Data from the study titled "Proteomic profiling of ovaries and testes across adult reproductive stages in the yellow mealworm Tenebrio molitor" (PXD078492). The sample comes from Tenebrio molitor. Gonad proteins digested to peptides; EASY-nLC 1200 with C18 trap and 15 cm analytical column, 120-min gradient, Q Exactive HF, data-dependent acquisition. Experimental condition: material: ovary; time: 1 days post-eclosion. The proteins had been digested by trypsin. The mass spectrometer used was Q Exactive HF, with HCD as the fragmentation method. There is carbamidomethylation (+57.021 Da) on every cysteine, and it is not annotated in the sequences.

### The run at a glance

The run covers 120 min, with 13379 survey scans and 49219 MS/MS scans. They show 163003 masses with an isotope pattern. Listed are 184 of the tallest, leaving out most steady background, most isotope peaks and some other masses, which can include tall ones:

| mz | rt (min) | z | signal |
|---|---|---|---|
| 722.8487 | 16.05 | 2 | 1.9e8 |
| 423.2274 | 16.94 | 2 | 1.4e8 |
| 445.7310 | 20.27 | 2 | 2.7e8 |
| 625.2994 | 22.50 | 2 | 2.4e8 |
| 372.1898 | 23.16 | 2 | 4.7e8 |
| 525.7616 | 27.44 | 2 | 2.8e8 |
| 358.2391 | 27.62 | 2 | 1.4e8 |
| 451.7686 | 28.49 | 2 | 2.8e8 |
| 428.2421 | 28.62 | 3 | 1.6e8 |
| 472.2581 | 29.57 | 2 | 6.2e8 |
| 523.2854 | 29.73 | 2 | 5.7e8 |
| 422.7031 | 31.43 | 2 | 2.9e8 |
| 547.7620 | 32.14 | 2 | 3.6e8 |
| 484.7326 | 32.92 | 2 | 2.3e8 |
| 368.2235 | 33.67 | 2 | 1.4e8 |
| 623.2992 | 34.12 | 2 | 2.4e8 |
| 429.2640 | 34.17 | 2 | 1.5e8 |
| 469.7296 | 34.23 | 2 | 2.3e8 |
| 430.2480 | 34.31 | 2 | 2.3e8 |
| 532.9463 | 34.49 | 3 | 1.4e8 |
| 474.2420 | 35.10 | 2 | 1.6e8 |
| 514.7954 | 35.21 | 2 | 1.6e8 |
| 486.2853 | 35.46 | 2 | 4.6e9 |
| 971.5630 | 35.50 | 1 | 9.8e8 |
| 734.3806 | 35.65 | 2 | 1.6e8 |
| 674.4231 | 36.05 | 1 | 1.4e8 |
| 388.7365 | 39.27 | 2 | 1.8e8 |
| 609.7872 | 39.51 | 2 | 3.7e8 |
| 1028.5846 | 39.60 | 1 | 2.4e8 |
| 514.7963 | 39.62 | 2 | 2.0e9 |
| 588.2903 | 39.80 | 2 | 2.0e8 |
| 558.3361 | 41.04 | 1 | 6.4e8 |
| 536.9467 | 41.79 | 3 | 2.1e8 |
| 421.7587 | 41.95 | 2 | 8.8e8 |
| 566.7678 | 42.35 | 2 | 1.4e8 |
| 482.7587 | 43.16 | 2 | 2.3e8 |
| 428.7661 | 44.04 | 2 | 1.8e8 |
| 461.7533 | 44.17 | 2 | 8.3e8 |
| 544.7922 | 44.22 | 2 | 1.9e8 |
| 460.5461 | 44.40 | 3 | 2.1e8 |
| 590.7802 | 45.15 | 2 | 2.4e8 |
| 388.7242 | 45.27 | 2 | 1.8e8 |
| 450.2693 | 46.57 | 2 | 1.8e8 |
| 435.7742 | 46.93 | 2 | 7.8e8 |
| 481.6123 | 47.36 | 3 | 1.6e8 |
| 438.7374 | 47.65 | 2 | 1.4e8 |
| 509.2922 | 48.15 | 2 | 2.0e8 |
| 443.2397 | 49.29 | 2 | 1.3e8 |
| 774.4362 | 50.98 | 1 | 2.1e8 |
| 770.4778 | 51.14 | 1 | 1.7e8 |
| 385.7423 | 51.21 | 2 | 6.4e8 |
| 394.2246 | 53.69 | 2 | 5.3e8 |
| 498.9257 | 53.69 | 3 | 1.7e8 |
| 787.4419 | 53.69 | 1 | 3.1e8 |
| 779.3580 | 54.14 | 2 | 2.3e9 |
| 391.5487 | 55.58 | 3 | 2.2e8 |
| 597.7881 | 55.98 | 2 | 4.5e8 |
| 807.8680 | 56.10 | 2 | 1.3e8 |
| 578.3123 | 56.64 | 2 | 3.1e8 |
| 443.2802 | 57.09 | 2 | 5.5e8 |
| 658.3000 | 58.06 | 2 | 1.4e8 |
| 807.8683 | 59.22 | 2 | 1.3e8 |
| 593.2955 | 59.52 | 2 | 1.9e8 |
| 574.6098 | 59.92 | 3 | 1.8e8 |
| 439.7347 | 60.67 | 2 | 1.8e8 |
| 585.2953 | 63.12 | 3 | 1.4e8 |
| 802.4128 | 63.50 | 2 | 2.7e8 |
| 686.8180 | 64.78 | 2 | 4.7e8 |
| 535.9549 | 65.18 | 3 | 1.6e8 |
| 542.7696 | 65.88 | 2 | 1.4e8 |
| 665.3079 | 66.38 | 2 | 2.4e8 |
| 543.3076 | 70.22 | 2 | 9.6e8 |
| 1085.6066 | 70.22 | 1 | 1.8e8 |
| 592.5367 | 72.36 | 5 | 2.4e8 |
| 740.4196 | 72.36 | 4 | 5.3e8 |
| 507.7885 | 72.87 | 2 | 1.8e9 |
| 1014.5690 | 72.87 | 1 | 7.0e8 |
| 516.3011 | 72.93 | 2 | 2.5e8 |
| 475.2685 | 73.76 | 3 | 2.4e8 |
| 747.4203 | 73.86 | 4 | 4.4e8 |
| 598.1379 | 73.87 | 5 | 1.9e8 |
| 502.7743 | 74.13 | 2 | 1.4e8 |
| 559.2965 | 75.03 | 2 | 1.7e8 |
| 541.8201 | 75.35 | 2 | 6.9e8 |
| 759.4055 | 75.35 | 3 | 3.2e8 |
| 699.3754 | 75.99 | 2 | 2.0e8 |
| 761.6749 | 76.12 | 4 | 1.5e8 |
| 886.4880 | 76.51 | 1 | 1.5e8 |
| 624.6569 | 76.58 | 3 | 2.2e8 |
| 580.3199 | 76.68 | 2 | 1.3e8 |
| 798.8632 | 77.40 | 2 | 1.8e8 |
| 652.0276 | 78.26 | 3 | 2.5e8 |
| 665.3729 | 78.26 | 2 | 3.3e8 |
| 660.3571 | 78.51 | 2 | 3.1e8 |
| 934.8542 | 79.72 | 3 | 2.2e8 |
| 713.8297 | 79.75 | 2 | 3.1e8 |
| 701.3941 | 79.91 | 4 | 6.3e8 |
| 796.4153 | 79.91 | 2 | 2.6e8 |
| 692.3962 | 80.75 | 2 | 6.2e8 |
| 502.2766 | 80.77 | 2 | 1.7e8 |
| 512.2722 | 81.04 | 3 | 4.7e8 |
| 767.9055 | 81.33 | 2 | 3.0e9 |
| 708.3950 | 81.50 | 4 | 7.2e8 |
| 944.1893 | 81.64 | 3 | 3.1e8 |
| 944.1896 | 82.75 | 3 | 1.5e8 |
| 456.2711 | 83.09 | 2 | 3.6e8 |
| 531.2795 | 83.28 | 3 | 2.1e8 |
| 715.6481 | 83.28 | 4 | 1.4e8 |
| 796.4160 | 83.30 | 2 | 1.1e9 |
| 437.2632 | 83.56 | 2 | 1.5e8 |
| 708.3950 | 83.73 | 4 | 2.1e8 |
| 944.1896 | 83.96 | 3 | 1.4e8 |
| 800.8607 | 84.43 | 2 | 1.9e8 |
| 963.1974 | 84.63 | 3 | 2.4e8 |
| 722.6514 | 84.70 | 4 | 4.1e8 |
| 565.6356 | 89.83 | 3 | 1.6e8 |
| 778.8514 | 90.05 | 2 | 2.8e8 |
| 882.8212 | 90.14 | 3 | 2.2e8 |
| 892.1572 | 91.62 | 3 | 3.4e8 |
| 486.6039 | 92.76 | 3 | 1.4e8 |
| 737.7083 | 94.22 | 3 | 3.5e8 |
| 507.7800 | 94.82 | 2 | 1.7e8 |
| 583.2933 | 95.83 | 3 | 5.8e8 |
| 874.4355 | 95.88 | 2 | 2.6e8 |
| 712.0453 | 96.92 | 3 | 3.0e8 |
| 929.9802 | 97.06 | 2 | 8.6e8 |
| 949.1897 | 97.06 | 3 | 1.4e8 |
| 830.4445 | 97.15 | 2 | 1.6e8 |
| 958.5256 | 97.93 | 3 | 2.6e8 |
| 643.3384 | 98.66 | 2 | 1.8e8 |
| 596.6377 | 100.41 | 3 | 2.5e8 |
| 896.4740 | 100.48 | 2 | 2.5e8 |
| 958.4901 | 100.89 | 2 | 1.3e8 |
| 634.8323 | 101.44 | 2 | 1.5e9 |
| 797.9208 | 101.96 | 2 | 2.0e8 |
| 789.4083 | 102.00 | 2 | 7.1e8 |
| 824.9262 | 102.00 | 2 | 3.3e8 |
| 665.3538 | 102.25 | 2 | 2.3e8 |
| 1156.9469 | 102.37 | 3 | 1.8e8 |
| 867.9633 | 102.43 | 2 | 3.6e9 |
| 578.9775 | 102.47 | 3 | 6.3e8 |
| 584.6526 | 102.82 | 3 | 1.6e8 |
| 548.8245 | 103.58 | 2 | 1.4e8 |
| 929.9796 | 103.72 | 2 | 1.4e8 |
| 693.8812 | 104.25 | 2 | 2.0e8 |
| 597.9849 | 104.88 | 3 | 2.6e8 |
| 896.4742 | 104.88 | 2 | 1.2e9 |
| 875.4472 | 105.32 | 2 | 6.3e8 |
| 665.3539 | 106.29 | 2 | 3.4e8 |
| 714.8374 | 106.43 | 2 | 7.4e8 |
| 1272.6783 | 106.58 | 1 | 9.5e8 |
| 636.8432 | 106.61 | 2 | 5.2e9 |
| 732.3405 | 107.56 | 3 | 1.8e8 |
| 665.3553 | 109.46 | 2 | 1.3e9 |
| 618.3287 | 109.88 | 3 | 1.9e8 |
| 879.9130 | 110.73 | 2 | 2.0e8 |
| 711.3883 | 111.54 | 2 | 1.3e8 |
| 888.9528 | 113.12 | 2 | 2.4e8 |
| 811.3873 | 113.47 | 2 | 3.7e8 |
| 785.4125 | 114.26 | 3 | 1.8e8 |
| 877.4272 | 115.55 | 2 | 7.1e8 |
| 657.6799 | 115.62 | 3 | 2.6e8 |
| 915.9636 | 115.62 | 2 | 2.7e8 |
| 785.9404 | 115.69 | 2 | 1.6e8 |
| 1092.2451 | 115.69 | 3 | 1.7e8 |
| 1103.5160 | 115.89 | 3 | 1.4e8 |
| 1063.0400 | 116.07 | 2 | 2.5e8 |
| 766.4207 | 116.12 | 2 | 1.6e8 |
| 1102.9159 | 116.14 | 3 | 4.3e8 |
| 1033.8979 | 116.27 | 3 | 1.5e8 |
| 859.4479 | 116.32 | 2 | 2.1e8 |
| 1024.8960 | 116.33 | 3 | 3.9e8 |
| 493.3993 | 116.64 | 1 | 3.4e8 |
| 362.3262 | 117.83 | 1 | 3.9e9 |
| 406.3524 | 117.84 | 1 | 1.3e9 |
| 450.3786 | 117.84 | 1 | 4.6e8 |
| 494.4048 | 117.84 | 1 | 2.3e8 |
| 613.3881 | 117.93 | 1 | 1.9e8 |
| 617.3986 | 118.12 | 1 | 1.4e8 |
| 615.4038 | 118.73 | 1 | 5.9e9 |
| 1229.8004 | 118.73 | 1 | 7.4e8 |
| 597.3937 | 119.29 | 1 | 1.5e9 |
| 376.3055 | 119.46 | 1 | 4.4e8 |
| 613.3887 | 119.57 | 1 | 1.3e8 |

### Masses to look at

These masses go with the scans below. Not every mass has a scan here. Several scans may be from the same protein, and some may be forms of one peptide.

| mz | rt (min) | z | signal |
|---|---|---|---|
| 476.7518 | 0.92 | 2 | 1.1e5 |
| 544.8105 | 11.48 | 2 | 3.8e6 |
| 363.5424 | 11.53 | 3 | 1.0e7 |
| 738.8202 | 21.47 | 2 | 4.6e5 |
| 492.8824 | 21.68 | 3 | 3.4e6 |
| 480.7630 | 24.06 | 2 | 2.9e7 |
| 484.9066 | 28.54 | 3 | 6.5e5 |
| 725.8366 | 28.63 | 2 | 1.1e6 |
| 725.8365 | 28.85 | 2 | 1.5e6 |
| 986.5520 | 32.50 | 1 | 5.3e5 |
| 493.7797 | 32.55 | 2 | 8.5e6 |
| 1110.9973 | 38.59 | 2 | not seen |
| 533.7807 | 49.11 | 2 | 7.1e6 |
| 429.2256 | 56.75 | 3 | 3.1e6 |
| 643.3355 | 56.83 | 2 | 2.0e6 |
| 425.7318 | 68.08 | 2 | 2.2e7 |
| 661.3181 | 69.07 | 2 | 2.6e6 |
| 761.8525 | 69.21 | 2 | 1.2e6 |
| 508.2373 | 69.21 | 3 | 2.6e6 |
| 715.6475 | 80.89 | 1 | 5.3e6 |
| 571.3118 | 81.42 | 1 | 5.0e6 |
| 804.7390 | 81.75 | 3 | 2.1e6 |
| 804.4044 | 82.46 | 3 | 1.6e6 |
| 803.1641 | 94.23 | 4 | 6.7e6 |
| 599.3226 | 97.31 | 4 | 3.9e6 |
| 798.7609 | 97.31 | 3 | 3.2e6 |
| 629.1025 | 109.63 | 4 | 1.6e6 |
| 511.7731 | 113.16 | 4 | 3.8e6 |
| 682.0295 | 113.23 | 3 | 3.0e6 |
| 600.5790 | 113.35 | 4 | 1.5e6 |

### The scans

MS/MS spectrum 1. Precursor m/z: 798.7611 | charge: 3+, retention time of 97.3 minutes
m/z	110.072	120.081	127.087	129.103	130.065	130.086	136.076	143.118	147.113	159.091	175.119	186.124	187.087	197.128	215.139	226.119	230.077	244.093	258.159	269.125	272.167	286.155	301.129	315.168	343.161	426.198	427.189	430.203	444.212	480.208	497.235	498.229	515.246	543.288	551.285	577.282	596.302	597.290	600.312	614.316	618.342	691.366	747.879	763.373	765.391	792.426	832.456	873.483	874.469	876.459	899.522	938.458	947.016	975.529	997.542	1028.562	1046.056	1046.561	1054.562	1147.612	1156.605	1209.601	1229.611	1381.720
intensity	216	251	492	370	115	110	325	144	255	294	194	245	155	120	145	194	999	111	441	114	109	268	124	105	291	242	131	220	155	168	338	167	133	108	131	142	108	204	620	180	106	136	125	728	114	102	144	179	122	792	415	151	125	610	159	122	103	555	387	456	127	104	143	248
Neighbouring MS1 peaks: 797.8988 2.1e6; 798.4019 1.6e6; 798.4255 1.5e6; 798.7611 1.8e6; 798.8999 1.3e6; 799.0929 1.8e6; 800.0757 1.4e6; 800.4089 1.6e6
Candidates, best first: {"VWNTFHRPDLVEPALQETLK at M+1": 0.99}
Ion assignments: 1046.56 = y18-NH3²⁺ 13C | 1147.61 = y19²⁺ | 258.16 = a2 | 899.52 = y8 | 1054.56 = y18²⁺ | 129.10 = y1-H2O | 159.09 = immonium W | 286.16 = b2 | 147.11 = y1 | 120.08 = immonium F | 110.07 = immonium H | 873.48 = y15²⁺ | 997.54 = y17²⁺ | 577.28 = b9²⁺ | 747.88 = b12²⁺ | 947.02 = y16²⁺ | 1028.56 = y9 | 130.09 = y1-NH3 | 618.34 = y5 | 1046.06 = y18-NH3²⁺ | 792.43 = precursor-H2O³⁺

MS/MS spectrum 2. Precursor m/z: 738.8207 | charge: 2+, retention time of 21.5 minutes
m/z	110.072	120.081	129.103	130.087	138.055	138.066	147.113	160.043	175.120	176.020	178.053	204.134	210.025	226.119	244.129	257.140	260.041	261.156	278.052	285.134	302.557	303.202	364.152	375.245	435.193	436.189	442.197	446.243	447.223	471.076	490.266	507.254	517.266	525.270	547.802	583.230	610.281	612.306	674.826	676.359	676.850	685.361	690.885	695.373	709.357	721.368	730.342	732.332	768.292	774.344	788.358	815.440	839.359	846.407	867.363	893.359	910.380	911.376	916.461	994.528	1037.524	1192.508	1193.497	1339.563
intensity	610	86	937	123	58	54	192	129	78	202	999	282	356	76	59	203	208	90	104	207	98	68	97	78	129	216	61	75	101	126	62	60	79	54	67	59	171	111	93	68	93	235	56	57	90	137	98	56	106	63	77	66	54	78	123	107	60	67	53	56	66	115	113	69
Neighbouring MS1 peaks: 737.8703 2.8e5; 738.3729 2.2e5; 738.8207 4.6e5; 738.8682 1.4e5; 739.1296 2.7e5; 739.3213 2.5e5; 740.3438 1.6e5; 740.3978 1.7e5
Candidates, best first: {"HFDCAHVYGNEK": 0.95}
Ion assignments: 129.10 = y1-H2O | 110.07 = immonium H | 285.13 = b2 | 257.14 = a2 | 147.11 = y1 | 610.28 = y5 | 867.36 = b7 | 130.09 = y1-NH3 | 1192.51 = y10 | 768.29 = b6 | 447.22 = y4 | 709.36 = y6 | 120.08 = immonium F | 846.41 = y7 | 1339.56 = y11 | 839.36 = a7

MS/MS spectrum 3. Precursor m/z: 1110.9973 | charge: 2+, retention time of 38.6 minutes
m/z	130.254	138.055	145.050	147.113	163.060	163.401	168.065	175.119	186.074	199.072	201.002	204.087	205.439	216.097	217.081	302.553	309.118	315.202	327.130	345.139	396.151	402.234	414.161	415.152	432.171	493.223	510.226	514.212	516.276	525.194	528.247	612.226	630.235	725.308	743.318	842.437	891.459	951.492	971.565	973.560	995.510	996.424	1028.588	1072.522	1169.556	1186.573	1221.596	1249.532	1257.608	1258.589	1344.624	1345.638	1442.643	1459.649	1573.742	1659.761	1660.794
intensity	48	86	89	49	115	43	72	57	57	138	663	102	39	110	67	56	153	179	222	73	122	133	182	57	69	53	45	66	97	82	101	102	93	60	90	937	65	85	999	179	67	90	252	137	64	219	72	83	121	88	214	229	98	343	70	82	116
Candidates, best first: {"ESQSESIDSANTEPTQNSPAK at M+1": 0.99}
Ion assignments: 842.44 = y8 | 1459.65 = y14 | 1345.64 = y13 13C | 327.13 = b3-H2O | 1186.57 = y11 | 1344.62 = y13 | 414.16 = b4-H2O | 315.20 = y3 | 199.07 = b2-H2O | 1072.52 = y10 | 402.23 = y4 | 1257.61 = y12 | 216.10 = internal SQ | 528.25 = y10-NH3²⁺ | 1442.64 = y14-NH3 | 516.28 = y5 | 630.24 = b6-H2O | 743.32 = b7-H2O | 1249.53 = b12 | 1659.76 = y16 | 345.14 = b3 | 432.17 = b4 | 217.08 = b2 | 1169.56 = y11-NH3 | 415.15 = b4-NH3 | 147.11 = y1

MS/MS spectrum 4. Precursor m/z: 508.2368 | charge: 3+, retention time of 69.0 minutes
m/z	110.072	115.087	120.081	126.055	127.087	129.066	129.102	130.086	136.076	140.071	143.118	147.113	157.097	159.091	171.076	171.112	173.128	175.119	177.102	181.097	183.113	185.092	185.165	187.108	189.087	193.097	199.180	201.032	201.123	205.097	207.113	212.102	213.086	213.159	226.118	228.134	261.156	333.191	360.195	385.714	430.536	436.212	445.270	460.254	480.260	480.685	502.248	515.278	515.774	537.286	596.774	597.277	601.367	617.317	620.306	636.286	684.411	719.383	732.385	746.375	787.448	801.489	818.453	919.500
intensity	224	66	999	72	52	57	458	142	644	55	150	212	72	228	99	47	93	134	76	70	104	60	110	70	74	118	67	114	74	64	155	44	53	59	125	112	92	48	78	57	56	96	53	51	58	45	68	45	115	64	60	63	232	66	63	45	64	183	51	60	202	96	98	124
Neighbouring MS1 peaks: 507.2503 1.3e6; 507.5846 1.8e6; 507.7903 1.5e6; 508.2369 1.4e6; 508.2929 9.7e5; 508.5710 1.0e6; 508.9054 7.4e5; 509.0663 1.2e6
Candidates, best first: {"ESPQETAYHFWK": 0.90}
Ion assignments: 120.08 = immonium F | 136.08 = immonium Y | 129.10 = y1-H2O | 159.09 = immonium W | 110.07 = immonium H | 147.11 = y1 | 130.09 = y1-NH3 | 436.21 = y10³⁺ | 189.09 = a2 | 617.32 = y4 | 597.28 = y9-NH3²⁺ 13C | 596.77 = y9-NH3²⁺ | 480.26 = y3 | 333.19 = y2

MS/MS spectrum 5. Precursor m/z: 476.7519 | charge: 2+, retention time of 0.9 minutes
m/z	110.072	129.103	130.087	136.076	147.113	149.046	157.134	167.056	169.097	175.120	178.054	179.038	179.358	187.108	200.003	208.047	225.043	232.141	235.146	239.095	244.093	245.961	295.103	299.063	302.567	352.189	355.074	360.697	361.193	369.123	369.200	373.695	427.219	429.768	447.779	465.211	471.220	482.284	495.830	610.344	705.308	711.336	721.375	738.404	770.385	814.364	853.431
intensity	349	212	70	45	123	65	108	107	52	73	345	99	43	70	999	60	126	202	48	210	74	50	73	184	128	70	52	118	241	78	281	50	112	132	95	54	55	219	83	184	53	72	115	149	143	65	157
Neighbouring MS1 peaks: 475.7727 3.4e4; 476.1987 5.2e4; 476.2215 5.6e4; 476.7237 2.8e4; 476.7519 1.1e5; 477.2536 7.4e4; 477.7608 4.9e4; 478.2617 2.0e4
Candidates, best first: {"VDQQLHGR": 0.99}
Ion assignments: 110.07 = immonium H | 369.20 = y3 | 361.19 = y6-NH3²⁺ | 482.28 = y4 | 232.14 = y2 | 610.34 = y5 | 853.43 = y7 | 738.40 = y6 | 427.22 = y7²⁺ | 175.12 = y1 | 187.11 = a2 | 471.22 = b4

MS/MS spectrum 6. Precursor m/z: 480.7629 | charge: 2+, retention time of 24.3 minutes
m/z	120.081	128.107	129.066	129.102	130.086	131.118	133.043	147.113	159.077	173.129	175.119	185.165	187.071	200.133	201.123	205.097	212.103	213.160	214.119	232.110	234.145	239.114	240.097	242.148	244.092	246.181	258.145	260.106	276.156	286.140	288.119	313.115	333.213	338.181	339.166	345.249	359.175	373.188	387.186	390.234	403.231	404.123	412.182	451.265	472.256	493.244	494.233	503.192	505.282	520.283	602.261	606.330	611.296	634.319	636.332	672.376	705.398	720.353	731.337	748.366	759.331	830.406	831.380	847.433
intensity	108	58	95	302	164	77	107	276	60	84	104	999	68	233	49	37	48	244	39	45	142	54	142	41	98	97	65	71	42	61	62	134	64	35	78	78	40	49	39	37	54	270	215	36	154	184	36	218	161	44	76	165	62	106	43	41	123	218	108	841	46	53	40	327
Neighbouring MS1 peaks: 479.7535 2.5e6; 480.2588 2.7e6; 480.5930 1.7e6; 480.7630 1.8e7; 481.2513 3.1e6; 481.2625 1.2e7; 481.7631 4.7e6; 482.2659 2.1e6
Candidates, best first: {"IVNECVVK": 0.99}
Ion assignments: 185.17 = a2 | 748.37 = y6 | 847.43 = y7 | 129.10 = y1-H2O | 147.11 = y1 | 404.12 = internal NEC | 213.16 = b2 | 503.19 = internal VNEC | 130.09 = y1-NH3 | 505.28 = y4 | 731.34 = y6-NH3 | 133.04 = immonium C(cam) | 634.32 = y5 | 244.09 = internal NE | 246.18 = y2 | 345.25 = y3 | 260.11 = internal CV | 830.41 = y7-NH3 | 232.11 = internal CV-CO | 359.18 = internal CVV | 214.12 = internal VN

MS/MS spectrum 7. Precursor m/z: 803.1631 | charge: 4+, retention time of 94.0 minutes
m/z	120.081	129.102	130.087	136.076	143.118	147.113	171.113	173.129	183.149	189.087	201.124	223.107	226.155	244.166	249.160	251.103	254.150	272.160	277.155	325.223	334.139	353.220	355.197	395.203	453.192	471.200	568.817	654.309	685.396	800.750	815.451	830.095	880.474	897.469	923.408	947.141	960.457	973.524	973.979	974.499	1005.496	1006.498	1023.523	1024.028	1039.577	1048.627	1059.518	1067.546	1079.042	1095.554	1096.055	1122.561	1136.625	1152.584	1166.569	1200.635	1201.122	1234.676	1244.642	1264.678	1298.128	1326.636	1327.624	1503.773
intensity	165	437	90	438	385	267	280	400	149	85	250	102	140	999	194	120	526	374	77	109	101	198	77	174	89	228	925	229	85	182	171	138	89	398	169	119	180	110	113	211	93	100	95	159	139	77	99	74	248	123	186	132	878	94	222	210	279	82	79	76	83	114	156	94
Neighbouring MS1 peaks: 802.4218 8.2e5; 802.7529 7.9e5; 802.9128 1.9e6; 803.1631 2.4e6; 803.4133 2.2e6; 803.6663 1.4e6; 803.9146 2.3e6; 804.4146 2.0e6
Candidates, best first: {"GITVTSYSPLGSPSRPWQKPGDPDVINDPK at M+1": 0.90}
Ion assignments: 244.17 = y2 | 254.15 = b3-H2O | 136.08 = immonium Y | 129.10 = y1-H2O | 897.47 = y8 | 143.12 = a2 | 272.16 = b3 | 171.11 = b2 | 147.11 = y1 | 654.31 = internal PDVIND | 1166.57 = y11 | 353.22 = b4-H2O | 1096.06 = y20²⁺ 13C | 800.75 = y22³⁺ | 1024.03 = y18²⁺ 13C | 226.16 = y2-H2O | 1095.55 = y20²⁺ | 1023.52 = y18²⁺ | 1503.77 = b15 | 130.09 = y1-NH3 | 355.20 = internal SPLG

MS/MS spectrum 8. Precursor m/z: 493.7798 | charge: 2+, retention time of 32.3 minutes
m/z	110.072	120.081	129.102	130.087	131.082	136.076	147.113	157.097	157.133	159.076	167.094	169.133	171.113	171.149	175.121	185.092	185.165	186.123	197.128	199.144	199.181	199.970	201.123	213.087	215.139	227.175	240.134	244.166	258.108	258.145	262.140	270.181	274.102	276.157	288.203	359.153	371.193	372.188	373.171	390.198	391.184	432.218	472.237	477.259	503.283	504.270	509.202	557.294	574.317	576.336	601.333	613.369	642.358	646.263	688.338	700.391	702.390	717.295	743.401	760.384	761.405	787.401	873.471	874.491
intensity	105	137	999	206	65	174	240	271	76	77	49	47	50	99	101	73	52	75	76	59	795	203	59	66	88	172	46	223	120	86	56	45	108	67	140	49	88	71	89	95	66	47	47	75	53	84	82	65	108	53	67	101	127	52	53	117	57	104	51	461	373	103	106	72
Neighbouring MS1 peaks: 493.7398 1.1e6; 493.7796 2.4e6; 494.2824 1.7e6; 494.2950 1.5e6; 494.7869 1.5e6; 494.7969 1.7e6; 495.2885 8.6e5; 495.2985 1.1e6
Candidates, best first: {"IIGEAIQDK": 0.99}
Ion assignments: 129.10 = y1-H2O | 199.18 = a2 | 760.38 = y7 | 147.11 = y1 | 130.09 = y1-NH3 | 227.18 = b2 | 258.11 = internal GEA | 574.32 = y5 | 873.47 = y8 | 390.20 = y3 | 373.17 = y3-NH3 | 371.19 = internal IGEA | 372.19 = y3-H2O | 557.29 = y5-NH3 | 262.14 = y2 | 503.28 = y4

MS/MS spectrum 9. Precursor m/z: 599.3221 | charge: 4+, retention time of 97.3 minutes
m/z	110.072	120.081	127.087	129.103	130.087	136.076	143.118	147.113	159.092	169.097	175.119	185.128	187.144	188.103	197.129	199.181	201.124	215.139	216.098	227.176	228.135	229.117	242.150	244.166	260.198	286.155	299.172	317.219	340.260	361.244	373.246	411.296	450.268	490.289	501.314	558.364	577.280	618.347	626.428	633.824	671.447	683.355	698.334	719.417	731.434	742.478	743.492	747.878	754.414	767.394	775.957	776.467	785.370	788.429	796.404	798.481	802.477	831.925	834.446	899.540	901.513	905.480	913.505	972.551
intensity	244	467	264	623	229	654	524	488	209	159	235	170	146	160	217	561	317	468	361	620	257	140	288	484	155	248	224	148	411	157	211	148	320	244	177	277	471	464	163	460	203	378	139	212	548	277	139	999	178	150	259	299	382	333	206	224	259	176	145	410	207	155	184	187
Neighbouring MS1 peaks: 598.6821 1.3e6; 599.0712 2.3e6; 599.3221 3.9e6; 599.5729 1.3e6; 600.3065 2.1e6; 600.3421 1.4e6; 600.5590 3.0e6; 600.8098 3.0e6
Candidates, best first: {"VWNTFHRPDLVEPALQETLK at M+1": 0.99}
Ion assignments: 747.88 = b12²⁺ | 129.10 = y1-H2O | 731.43 = y6 | 147.11 = y1 | 577.28 = b9²⁺ | 120.08 = immonium F | 618.35 = y5 | 633.82 = b10²⁺ | 785.37 = b6 | 683.36 = b11²⁺ | 450.27 = y8²⁺ | 802.48 = y7 | 286.16 = b2 | 110.07 = immonium H | 490.29 = y4 | 130.09 = y1-NH3 | 159.09 = immonium W | 796.40 = b13²⁺ | 831.93 = b14²⁺ | 361.24 = y3 | 260.20 = y2

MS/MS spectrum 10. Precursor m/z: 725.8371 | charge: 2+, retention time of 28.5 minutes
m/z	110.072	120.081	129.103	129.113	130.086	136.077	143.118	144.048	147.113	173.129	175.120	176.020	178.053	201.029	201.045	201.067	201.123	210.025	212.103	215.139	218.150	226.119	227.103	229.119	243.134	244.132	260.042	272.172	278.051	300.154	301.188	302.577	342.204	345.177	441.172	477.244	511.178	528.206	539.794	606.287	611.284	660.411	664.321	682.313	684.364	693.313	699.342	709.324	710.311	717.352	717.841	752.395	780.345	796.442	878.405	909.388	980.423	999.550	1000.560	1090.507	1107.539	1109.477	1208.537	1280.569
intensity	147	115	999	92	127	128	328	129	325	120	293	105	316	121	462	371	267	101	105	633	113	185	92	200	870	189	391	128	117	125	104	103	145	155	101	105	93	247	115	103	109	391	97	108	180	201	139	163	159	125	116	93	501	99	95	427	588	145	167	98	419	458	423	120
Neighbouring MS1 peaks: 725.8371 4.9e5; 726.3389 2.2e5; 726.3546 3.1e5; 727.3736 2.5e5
Candidates, best first: {"IEVEAESSETNSR": 0.99}
Ion assignments: 243.13 = b2 | 215.14 = a2 | 980.42 = y9 | 780.35 = y7 | 1109.48 = y10 | 909.39 = y8 | 1208.54 = y11 | 175.12 = y1 | 693.31 = y6 | 342.20 = b3 | 300.15 = internal VEA | 477.24 = y4 | 606.29 = y5 | 129.11 = immonium R

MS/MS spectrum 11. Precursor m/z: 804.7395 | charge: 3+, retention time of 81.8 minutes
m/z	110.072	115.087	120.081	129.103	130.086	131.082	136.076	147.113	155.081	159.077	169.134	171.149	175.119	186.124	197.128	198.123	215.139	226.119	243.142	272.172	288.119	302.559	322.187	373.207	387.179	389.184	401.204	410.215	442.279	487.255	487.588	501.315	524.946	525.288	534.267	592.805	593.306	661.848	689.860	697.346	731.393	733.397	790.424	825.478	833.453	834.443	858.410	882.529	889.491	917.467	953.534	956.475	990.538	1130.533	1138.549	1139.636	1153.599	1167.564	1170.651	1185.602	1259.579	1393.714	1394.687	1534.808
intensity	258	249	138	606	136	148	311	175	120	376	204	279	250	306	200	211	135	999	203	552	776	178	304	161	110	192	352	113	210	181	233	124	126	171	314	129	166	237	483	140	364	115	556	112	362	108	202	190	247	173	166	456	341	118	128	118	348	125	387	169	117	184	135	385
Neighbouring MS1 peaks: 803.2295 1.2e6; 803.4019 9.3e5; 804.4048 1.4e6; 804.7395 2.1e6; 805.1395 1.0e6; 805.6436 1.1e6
Candidates, best first: {"SAEIVPVTNQIECHPYLNQAK at M+1": 0.90}
Ion assignments: 288.12 = b3 | 129.10 = y1-H2O | 956.48 = y16²⁺ | 159.08 = b2 | 833.45 = y7 | 401.20 = b4 | 1153.60 = y20-H2O²⁺ | 136.08 = immonium Y | 110.07 = immonium H | 858.41 = y14²⁺ | 147.11 = y1 | 373.21 = a4 | 131.08 = a2 | 130.09 = y1-NH3 | 1130.53 = y9 | 1259.58 = y10

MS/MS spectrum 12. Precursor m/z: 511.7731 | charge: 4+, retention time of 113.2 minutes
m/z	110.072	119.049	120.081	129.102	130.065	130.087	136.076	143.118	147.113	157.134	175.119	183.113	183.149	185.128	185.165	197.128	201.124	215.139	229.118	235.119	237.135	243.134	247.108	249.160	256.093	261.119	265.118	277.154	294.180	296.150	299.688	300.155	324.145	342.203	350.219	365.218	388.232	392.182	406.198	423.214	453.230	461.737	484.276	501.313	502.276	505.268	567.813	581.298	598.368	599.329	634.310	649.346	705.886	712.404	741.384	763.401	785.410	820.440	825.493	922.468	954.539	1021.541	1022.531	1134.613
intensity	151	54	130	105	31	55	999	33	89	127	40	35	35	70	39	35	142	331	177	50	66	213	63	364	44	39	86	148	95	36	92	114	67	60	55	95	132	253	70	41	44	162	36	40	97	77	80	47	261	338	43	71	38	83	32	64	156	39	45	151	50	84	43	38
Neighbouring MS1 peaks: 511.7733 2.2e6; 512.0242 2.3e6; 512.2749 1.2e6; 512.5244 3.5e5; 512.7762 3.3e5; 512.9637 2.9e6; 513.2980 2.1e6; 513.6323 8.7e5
Candidates, best first: {"LEYLDLYLVHWPHAFK": 0.99}
Ion assignments: 136.08 = immonium Y | 599.33 = y5 | 215.14 = a2 | 392.18 = internal YLD | 243.13 = b2 | 229.12 = internal LD | 461.74 = y7²⁺ | 785.41 = y6 | 922.47 = y7 | 110.07 = immonium H | 277.15 = y2-NH3 | 201.12 = internal LD-CO | 120.08 = immonium F | 129.10 = y1-H2O | 502.28 = y4 | 294.18 = y2 | 365.22 = y3 | 147.11 = y1 | 1021.54 = y8 | 567.81 = y9²⁺ | 505.27 = internal YLDL | 649.35 = y10²⁺ | 406.20 = b3 | 324.15 = internal HW | 237.14 = internal VH | 763.40 = y12²⁺ | 342.20 = internal LDL | 350.22 = internal LVH | 130.09 = y1-NH3 | 235.12 = internal PH | 634.31 = b5 | 1022.53 = precursor²⁺ | 423.21 = internal VHW | 1134.61 = y9 | 705.89 = y11²⁺ | 296.15 = internal HW-CO | 183.11 = y3²⁺

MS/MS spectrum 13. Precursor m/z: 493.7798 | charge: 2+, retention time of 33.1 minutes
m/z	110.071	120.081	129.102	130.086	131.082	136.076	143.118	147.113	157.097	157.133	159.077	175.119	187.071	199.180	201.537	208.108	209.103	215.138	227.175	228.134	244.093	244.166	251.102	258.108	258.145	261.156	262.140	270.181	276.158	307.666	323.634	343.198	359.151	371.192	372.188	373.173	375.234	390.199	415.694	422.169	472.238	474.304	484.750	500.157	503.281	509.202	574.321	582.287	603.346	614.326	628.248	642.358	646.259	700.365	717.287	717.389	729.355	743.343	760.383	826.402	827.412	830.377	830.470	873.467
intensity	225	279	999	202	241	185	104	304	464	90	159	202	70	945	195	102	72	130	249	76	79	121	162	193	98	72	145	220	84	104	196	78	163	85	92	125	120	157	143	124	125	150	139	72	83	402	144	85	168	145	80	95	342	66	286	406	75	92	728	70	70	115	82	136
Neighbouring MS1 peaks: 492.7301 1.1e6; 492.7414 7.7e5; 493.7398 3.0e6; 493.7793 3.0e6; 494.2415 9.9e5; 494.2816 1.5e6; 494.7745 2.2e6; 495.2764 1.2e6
The same precursor as scan 8. Recurring here: scan 8's b2, y1, y2, y3, y4, y5, y7 and y8.
Candidates, best first: {"IIGEAIQDK": 0.99}
Ion assignments: 129.10 = y1-H2O | 199.18 = a2 | 760.38 = y7 | 147.11 = y1 | 227.18 = b2 | 130.09 = y1-NH3 | 258.11 = internal GEA | 390.20 = y3 | 262.14 = y2 | 574.32 = y5 | 873.47 = y8 | 373.17 = y3-NH3 | 372.19 = y3-H2O | 371.19 = internal IGEA | 503.28 = y4

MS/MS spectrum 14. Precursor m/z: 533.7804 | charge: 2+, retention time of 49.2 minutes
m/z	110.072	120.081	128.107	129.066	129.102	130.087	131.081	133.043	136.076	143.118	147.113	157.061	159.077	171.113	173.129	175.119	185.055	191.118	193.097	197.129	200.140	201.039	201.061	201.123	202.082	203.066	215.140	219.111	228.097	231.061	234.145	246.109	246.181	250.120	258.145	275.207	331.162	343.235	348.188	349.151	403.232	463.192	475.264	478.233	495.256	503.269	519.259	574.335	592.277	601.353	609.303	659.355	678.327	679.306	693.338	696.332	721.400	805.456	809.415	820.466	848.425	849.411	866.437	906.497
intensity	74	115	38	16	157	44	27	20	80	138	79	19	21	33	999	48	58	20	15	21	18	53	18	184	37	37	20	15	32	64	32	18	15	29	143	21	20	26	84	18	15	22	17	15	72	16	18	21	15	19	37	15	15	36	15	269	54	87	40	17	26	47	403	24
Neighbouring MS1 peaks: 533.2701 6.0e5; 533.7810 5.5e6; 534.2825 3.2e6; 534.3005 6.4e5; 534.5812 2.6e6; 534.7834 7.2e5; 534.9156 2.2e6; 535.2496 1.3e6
Candidates, best first: {"SIGISNFNSK": 0.99}
Ion assignments: 173.13 = a2 | 866.44 = y8 | 696.33 = y6 | 201.12 = b2 | 129.10 = y1-H2O | 258.15 = b3 | 143.12 = internal IG-CO | 120.08 = immonium F | 348.19 = y3 | 147.11 = y1 | 495.26 = y4 | 849.41 = y8-NH3 | 130.09 = y1-NH3 | 809.42 = y7 | 202.08 = internal SN | 609.30 = y5 | 679.31 = y6-NH3 | 171.11 = internal IG | 234.15 = y2 | 848.43 = y8-H2O | 463.19 = internal SNFN | 331.16 = y3-NH3 | 349.15 = internal SNF | 592.28 = y5-NH3 | 678.33 = y6-H2O | 478.23 = y4-NH3

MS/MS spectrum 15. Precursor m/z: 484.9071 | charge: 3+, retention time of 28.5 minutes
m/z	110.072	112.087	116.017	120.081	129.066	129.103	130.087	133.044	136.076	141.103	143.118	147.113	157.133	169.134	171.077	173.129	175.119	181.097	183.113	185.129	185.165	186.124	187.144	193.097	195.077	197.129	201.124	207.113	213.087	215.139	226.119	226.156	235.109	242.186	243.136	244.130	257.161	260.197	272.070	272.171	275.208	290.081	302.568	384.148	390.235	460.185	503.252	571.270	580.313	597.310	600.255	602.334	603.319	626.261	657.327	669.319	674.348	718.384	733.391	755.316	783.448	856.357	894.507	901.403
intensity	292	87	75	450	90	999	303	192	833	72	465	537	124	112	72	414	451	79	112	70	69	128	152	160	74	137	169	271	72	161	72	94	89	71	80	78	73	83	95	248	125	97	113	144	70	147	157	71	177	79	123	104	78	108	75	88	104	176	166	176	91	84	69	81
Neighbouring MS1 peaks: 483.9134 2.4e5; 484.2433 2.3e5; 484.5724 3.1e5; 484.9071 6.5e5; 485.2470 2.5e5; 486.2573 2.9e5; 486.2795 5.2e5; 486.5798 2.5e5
Candidates, best first: {"KDTPEETAFNTAK at M+1": 0.65, "anything else": 0.35}
Ion assignments: 129.10 = y1-H2O | 147.11 = y1 | 120.08 = immonium F | 130.09 = y1-NH3 | 580.31 = y5 | 201.12 = y2-NH3 | 244.13 = b2 | 226.12 = b2-H2O | 571.27 = b5

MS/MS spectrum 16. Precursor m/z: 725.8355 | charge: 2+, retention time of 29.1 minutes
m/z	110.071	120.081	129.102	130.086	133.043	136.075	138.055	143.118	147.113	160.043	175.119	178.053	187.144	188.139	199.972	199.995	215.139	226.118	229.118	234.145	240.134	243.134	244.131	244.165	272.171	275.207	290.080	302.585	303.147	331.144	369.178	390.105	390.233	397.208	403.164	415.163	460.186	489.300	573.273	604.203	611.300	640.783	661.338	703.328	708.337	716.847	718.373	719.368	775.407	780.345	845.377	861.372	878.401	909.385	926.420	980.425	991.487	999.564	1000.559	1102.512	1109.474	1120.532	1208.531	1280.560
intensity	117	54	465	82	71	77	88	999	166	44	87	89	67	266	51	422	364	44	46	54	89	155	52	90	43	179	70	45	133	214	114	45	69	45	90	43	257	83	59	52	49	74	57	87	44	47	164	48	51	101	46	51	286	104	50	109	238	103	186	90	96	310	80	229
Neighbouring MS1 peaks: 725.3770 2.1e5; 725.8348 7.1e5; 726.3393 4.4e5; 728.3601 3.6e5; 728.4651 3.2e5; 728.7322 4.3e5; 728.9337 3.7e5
The same precursor as scan 10. Shared peaks include that scan's b2, y1, y7, y8, y9, y10 and y11.
Candidates, best first: {"IEVEAESSETNSR": 0.90}
Ion assignments: 215.14 = a2 | 243.13 = b2 | 980.43 = y9 | 909.39 = y8 | 780.35 = y7 | 1109.47 = y10 | 175.12 = y1 | 1208.53 = y11 | 845.38 = b8

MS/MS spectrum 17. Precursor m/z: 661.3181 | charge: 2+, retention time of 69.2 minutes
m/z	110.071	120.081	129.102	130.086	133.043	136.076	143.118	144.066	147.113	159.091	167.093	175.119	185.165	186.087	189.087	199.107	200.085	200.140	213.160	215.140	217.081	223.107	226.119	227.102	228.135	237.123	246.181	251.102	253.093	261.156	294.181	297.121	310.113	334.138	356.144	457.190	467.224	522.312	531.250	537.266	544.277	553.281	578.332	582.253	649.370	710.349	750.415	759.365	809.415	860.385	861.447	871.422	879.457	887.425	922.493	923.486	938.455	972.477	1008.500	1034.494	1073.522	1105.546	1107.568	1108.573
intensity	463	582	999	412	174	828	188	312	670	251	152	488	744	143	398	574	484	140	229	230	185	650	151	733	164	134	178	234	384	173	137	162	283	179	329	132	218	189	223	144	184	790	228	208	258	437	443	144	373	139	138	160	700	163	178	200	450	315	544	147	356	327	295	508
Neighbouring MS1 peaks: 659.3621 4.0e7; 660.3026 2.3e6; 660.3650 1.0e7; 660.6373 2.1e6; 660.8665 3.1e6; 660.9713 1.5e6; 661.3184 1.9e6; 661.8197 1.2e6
Candidates, best first: {"DTPEETAFNAVK": 0.99}
Ion assignments: 129.10 = y1-H2O | 553.28 = y10²⁺ | 879.46 = y8 | 147.11 = y1 | 120.08 = immonium F | 1008.50 = y9 | 750.42 = y7 | 130.09 = y1-NH3 | 189.09 = a2 | 356.14 = internal PEE | 1105.55 = y10 | 649.37 = y6 | 578.33 = y5 | 217.08 = b2 | 544.28 = y10-H2O²⁺ | 246.18 = y2 | 861.45 = y8-H2O | 457.19 = internal TPEE

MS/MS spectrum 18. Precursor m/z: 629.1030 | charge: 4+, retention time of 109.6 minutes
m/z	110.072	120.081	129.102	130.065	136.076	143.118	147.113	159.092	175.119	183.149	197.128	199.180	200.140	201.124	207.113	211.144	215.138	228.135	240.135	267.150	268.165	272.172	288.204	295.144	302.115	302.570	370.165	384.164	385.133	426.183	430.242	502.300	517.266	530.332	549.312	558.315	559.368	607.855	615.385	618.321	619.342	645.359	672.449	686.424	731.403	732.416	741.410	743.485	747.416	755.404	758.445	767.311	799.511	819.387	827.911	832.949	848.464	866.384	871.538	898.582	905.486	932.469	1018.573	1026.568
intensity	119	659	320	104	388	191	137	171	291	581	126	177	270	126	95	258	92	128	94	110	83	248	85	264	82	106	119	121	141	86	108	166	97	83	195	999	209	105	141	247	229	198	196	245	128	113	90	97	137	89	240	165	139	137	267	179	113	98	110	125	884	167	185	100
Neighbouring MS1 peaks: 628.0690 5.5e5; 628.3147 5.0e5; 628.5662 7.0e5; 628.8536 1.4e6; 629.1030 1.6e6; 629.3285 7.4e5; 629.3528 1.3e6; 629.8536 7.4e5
Candidates, best first: unassigned

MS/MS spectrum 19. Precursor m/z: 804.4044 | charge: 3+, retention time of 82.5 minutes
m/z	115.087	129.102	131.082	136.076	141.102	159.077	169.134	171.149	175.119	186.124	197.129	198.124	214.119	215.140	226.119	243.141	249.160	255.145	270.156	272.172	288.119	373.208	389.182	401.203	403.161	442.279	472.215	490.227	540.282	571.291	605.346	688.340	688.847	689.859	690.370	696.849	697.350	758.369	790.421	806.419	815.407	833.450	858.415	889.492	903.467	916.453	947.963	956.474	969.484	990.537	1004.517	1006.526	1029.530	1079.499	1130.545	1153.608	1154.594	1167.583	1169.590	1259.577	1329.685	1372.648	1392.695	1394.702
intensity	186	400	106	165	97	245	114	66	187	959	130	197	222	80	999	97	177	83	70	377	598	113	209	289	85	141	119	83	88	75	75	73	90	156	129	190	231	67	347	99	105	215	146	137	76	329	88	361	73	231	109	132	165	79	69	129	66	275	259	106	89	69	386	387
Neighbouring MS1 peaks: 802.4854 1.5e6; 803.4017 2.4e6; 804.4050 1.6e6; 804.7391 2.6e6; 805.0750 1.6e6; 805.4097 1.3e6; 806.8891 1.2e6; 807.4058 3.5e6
Candidates, best first: {"SAEIVPVTNQIECHPYLNQAK": 0.90}
Ion assignments: 288.12 = b3 | 129.10 = y1-H2O | 956.47 = y16²⁺ | 401.20 = b4 | 159.08 = b2 | 833.45 = y7 | 136.08 = immonium Y | 858.42 = y14²⁺ | 373.21 = a4 | 131.08 = a2 | 1259.58 = y10 | 947.96 = y16-NH3²⁺ | 1130.55 = y9

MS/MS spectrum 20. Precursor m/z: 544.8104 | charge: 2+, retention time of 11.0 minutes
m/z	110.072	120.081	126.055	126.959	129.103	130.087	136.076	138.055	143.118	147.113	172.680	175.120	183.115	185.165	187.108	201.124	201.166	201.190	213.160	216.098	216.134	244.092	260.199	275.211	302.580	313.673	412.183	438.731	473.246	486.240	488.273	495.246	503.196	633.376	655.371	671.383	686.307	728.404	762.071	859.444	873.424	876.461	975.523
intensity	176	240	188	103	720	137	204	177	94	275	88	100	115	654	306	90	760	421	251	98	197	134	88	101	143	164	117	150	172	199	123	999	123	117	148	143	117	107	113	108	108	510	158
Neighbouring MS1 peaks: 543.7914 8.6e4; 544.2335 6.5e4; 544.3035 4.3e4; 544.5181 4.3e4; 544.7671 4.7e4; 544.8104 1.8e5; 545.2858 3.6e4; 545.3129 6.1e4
Relative to scan 6, this peptide measures about 128.09 Da heavier. The peaks in common include that scan's b2 and y1. Shifted by that mass: scan 6's y4 to 633.38 (y5 here), y6 to 876.46 (y7 here), y7 to 975.52 (y8 here).
Candidates, best first: {"IVNECVVKK": 0.95}
Ion assignments: 129.10 = y1-H2O | 185.17 = a2 | 876.46 = y7 | 147.11 = y1 | 213.16 = b2 | 975.52 = y8 | 438.73 = y7²⁺ | 130.09 = y1-NH3 | 488.27 = y8²⁺ | 503.20 = internal VNEC | 633.38 = y5 | 859.44 = y7-NH3 | 275.21 = y2

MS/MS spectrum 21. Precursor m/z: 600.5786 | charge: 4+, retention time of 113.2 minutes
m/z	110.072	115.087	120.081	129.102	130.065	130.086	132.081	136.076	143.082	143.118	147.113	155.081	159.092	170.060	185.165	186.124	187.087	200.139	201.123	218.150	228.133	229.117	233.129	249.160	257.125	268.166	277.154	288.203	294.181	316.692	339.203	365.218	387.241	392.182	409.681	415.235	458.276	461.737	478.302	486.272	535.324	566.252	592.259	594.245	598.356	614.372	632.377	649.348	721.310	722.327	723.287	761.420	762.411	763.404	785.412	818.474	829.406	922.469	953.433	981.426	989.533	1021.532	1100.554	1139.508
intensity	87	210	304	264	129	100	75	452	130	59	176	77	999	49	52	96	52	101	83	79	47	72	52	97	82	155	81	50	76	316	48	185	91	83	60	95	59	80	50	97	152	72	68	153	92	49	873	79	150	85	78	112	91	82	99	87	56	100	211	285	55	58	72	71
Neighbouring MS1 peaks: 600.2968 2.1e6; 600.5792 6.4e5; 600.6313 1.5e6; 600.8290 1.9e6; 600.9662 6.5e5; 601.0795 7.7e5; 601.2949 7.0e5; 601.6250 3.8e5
Against scan 12, the neutral mass is about 355.22 Da heavier. Recurring here: scan 12's y2, y3, y6, y7, y7²⁺, y8, y10²⁺ and y12²⁺. Moved by the same mass: scan 12's b2 to 598.36 (b5 here), b3 to 761.42 (b6 here), b5 to 989.53 (b8 here).
Candidates, best first: {"NLKLEYLDLYLVHWPHAFK": 0.99}
Ion assignments: 159.09 = immonium W | 136.08 = immonium Y | 120.08 = immonium F | 129.10 = y1-H2O | 365.22 = y3 | 147.11 = y1 | 761.42 = b6 | 200.14 = a2 | 130.09 = y1-NH3 | 922.47 = y7 | 785.41 = y6 | 598.36 = b5 | 762.41 = y18³⁺ | 110.07 = immonium H | 201.12 = internal LD-CO | 392.18 = internal YLD | 763.40 = y12²⁺ | 277.15 = y2-NH3 | 461.74 = y7²⁺ | 649.35 = y10²⁺ | 294.18 = y2 | 229.12 = internal LD | 1021.53 = y8 | 989.53 = b8 | 339.20 = b3-NH3 | 228.13 = b2

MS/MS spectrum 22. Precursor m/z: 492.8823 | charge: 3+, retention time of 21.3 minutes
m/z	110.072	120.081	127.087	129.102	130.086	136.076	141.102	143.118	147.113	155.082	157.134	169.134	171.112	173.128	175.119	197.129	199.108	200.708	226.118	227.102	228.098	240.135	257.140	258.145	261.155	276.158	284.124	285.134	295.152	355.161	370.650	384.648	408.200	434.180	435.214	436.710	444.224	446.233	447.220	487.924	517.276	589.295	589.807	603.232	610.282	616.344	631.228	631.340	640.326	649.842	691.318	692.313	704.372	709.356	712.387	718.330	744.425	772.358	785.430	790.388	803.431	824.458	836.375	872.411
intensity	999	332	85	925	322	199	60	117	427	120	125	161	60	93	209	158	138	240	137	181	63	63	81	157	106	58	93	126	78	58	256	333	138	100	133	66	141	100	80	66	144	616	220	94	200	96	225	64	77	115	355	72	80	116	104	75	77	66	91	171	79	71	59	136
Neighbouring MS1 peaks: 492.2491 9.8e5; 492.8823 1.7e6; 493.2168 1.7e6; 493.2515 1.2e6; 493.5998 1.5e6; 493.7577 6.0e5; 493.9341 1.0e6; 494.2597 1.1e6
Same neutral mass as scan 2, at another charge and at about the same time. The peaks in common include scan 2's b2, y1, y4, y5 and y6.
Candidates, best first: {"HFDCAHVYGNEK": 0.99}
Ion assignments: 110.07 = immonium H | 129.10 = y1-H2O | 147.11 = y1 | 384.65 = b6²⁺ | 120.08 = immonium F | 130.09 = y1-NH3 | 631.23 = b5 | 610.28 = y5 | 136.08 = immonium Y | 258.15 = y2-H2O | 285.13 = b2 | 709.36 = y6 | 434.18 = b7²⁺ | 603.23 = a5 | 257.14 = a2 | 447.22 = y4 | 276.16 = y2

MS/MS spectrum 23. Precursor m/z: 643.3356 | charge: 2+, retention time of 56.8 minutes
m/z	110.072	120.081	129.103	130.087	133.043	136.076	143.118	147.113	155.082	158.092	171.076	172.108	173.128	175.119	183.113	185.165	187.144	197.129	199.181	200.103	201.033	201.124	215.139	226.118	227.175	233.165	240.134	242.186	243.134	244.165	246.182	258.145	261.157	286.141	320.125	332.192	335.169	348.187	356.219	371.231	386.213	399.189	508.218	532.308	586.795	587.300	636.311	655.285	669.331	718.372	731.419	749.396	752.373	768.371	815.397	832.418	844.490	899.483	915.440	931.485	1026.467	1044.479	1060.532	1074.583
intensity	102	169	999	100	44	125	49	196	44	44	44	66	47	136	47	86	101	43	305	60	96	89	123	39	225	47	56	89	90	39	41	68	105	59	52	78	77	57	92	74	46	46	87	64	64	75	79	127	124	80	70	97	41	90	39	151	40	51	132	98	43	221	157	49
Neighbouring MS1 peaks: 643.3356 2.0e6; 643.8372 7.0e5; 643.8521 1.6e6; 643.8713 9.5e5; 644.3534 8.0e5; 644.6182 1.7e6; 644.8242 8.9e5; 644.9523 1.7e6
Candidates, best first: {"LKEFLFCSNK": 0.99}
Ion assignments: 129.10 = y1-H2O | 1044.48 = y8 | 147.11 = y1 | 120.08 = immonium F | 915.44 = y7 | 655.29 = y5 | 261.16 = y2 | 130.09 = y1-NH3 | 768.37 = y6 | 242.19 = b2 | 508.22 = y4 | 587.30 = y9²⁺ 13C | 371.23 = b3 | 586.80 = y9²⁺ | 348.19 = y3 | 133.04 = immonium C(cam) | 1026.47 = y8-H2O
Probably co-isolated: ILEVNGESIANK (2+), giving 227.18 = b2 | 332.19 = y3 | 356.22 = b3 | 532.31 = y5 | 718.37 = y7 | 832.42 = y8 | 931.49 = y9 | 1060.53 = y10

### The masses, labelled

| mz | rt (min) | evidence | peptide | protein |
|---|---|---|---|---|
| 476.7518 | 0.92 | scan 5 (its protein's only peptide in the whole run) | VDQQLHGR | 160 kDa MRP (rests on one peptide) |
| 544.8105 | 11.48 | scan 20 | IVNECVVKK | Uncharacterized protein (A0A8J6HU37) |
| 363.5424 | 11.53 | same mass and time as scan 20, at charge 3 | IVNECVVKK | Uncharacterized protein (A0A8J6HU37) |
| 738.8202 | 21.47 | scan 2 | HFDCAHVYGNEK | NADP-dependent oxidoreductase domain-containing protein (A0A8J6H9C6) |
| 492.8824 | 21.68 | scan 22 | HFDCAHVYGNEK | NADP-dependent oxidoreductase domain-containing protein (A0A8J6H9C6) |
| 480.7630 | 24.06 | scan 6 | IVNECVVK | Uncharacterized protein (A0A8J6HU37) |
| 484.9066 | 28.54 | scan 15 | KDTPEETAFNTAK at M+1 (uncertain) | Uncharacterized protein (A0A8J6HU37), if the peptide is right |
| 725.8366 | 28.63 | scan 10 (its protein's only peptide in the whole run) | IEVEAESSETNSR | Uncharacterized protein (A0A8J6LE98) (rests on one peptide) |
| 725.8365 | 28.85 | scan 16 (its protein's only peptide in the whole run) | IEVEAESSETNSR | Uncharacterized protein (A0A8J6LE98) (rests on one peptide) |
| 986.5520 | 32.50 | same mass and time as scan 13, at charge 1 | IIGEAIQDK | NADP-dependent oxidoreductase domain-containing protein (A0A8J6H9C6) |
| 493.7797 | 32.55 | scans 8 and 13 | IIGEAIQDK | NADP-dependent oxidoreductase domain-containing protein (A0A8J6H9C6) |
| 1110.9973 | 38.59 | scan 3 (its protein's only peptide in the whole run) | ESQSESIDSANTEPTQNSPAK at M+1 | Uncharacterized protein (A0A8J6LE98) (rests on one peptide) |
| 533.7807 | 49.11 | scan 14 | SIGISNFNSK | NADP-dependent oxidoreductase domain-containing protein (A0A8J6H9C6) |
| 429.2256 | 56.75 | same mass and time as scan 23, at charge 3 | LKEFLFCSNK | Odorant-binding protein 13 mRNA (A0A0C5B5Y7) |
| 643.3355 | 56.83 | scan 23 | LKEFLFCSNK | Odorant-binding protein 13 mRNA (A0A0C5B5Y7) |
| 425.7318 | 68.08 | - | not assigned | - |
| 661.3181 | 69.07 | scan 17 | DTPEETAFNAVK | Uncharacterized protein (A0A8J6HU37) |
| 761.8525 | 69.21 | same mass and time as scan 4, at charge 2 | ESPQETAYHFWK | Odorant-binding protein 13 mRNA (A0A0C5B5Y7) |
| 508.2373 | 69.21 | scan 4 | ESPQETAYHFWK | Odorant-binding protein 13 mRNA (A0A0C5B5Y7) |
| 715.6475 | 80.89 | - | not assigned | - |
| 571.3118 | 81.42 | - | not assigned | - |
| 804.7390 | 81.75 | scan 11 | SAEIVPVTNQIECHPYLNQAK at M+1 | NADP-dependent oxidoreductase domain-containing protein (A0A8J6H9C6) |
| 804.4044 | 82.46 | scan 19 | SAEIVPVTNQIECHPYLNQAK | NADP-dependent oxidoreductase domain-containing protein (A0A8J6H9C6) |
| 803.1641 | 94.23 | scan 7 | GITVTSYSPLGSPSRPWQKPGDPDVINDPK at M+1 | NADP-dependent oxidoreductase domain-containing protein (A0A8J6H9C6) |
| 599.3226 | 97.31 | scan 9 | VWNTFHRPDLVEPALQETLK at M+1 | NADP-dependent oxidoreductase domain-containing protein (A0A8J6H9C6) |
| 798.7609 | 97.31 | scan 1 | VWNTFHRPDLVEPALQETLK at M+1 | NADP-dependent oxidoreductase domain-containing protein (A0A8J6H9C6) |
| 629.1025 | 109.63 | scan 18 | not assigned | - |
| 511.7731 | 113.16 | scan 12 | LEYLDLYLVHWPHAFK | NADP-dependent oxidoreductase domain-containing protein (A0A8J6H9C6) |
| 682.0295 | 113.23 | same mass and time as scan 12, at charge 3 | LEYLDLYLVHWPHAFK | NADP-dependent oxidoreductase domain-containing protein (A0A8J6H9C6) |
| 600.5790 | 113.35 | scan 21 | NLKLEYLDLYLVHWPHAFK | NADP-dependent oxidoreductase domain-containing protein (A0A8J6H9C6) |

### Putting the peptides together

- Scans 1, 2, 7, 8, 9, 11, 12, 13, 14, 19, 21 and 22: 8 peptides of NADP-dependent oxidoreductase domain-containing protein (GEV33_012277, A0A8J6H9C6). These scans cover residues 47-67, 84-122, 162-171, 179-199 and 208-237 of its 670 residues.
- Scans 3, 10 and 16: 2 peptides of Uncharacterized protein (GEV33_003197, A0A8J6LE98). These scans cover residues 278-311 of its 625 residues.
- Scans 4 and 23: 2 peptides of Odorant-binding protein 13 mRNA (A0A0C5B5Y7). These scans cover residues 61-70 and 113-124 of its 134 residues.
- Scans 6, 17 and 20: 3 peptides of Uncharacterized protein (GEV33_002021, A0A8J6HU37). These scans cover residues 206-226 of its 405 residues. Scan 15 may belong here too.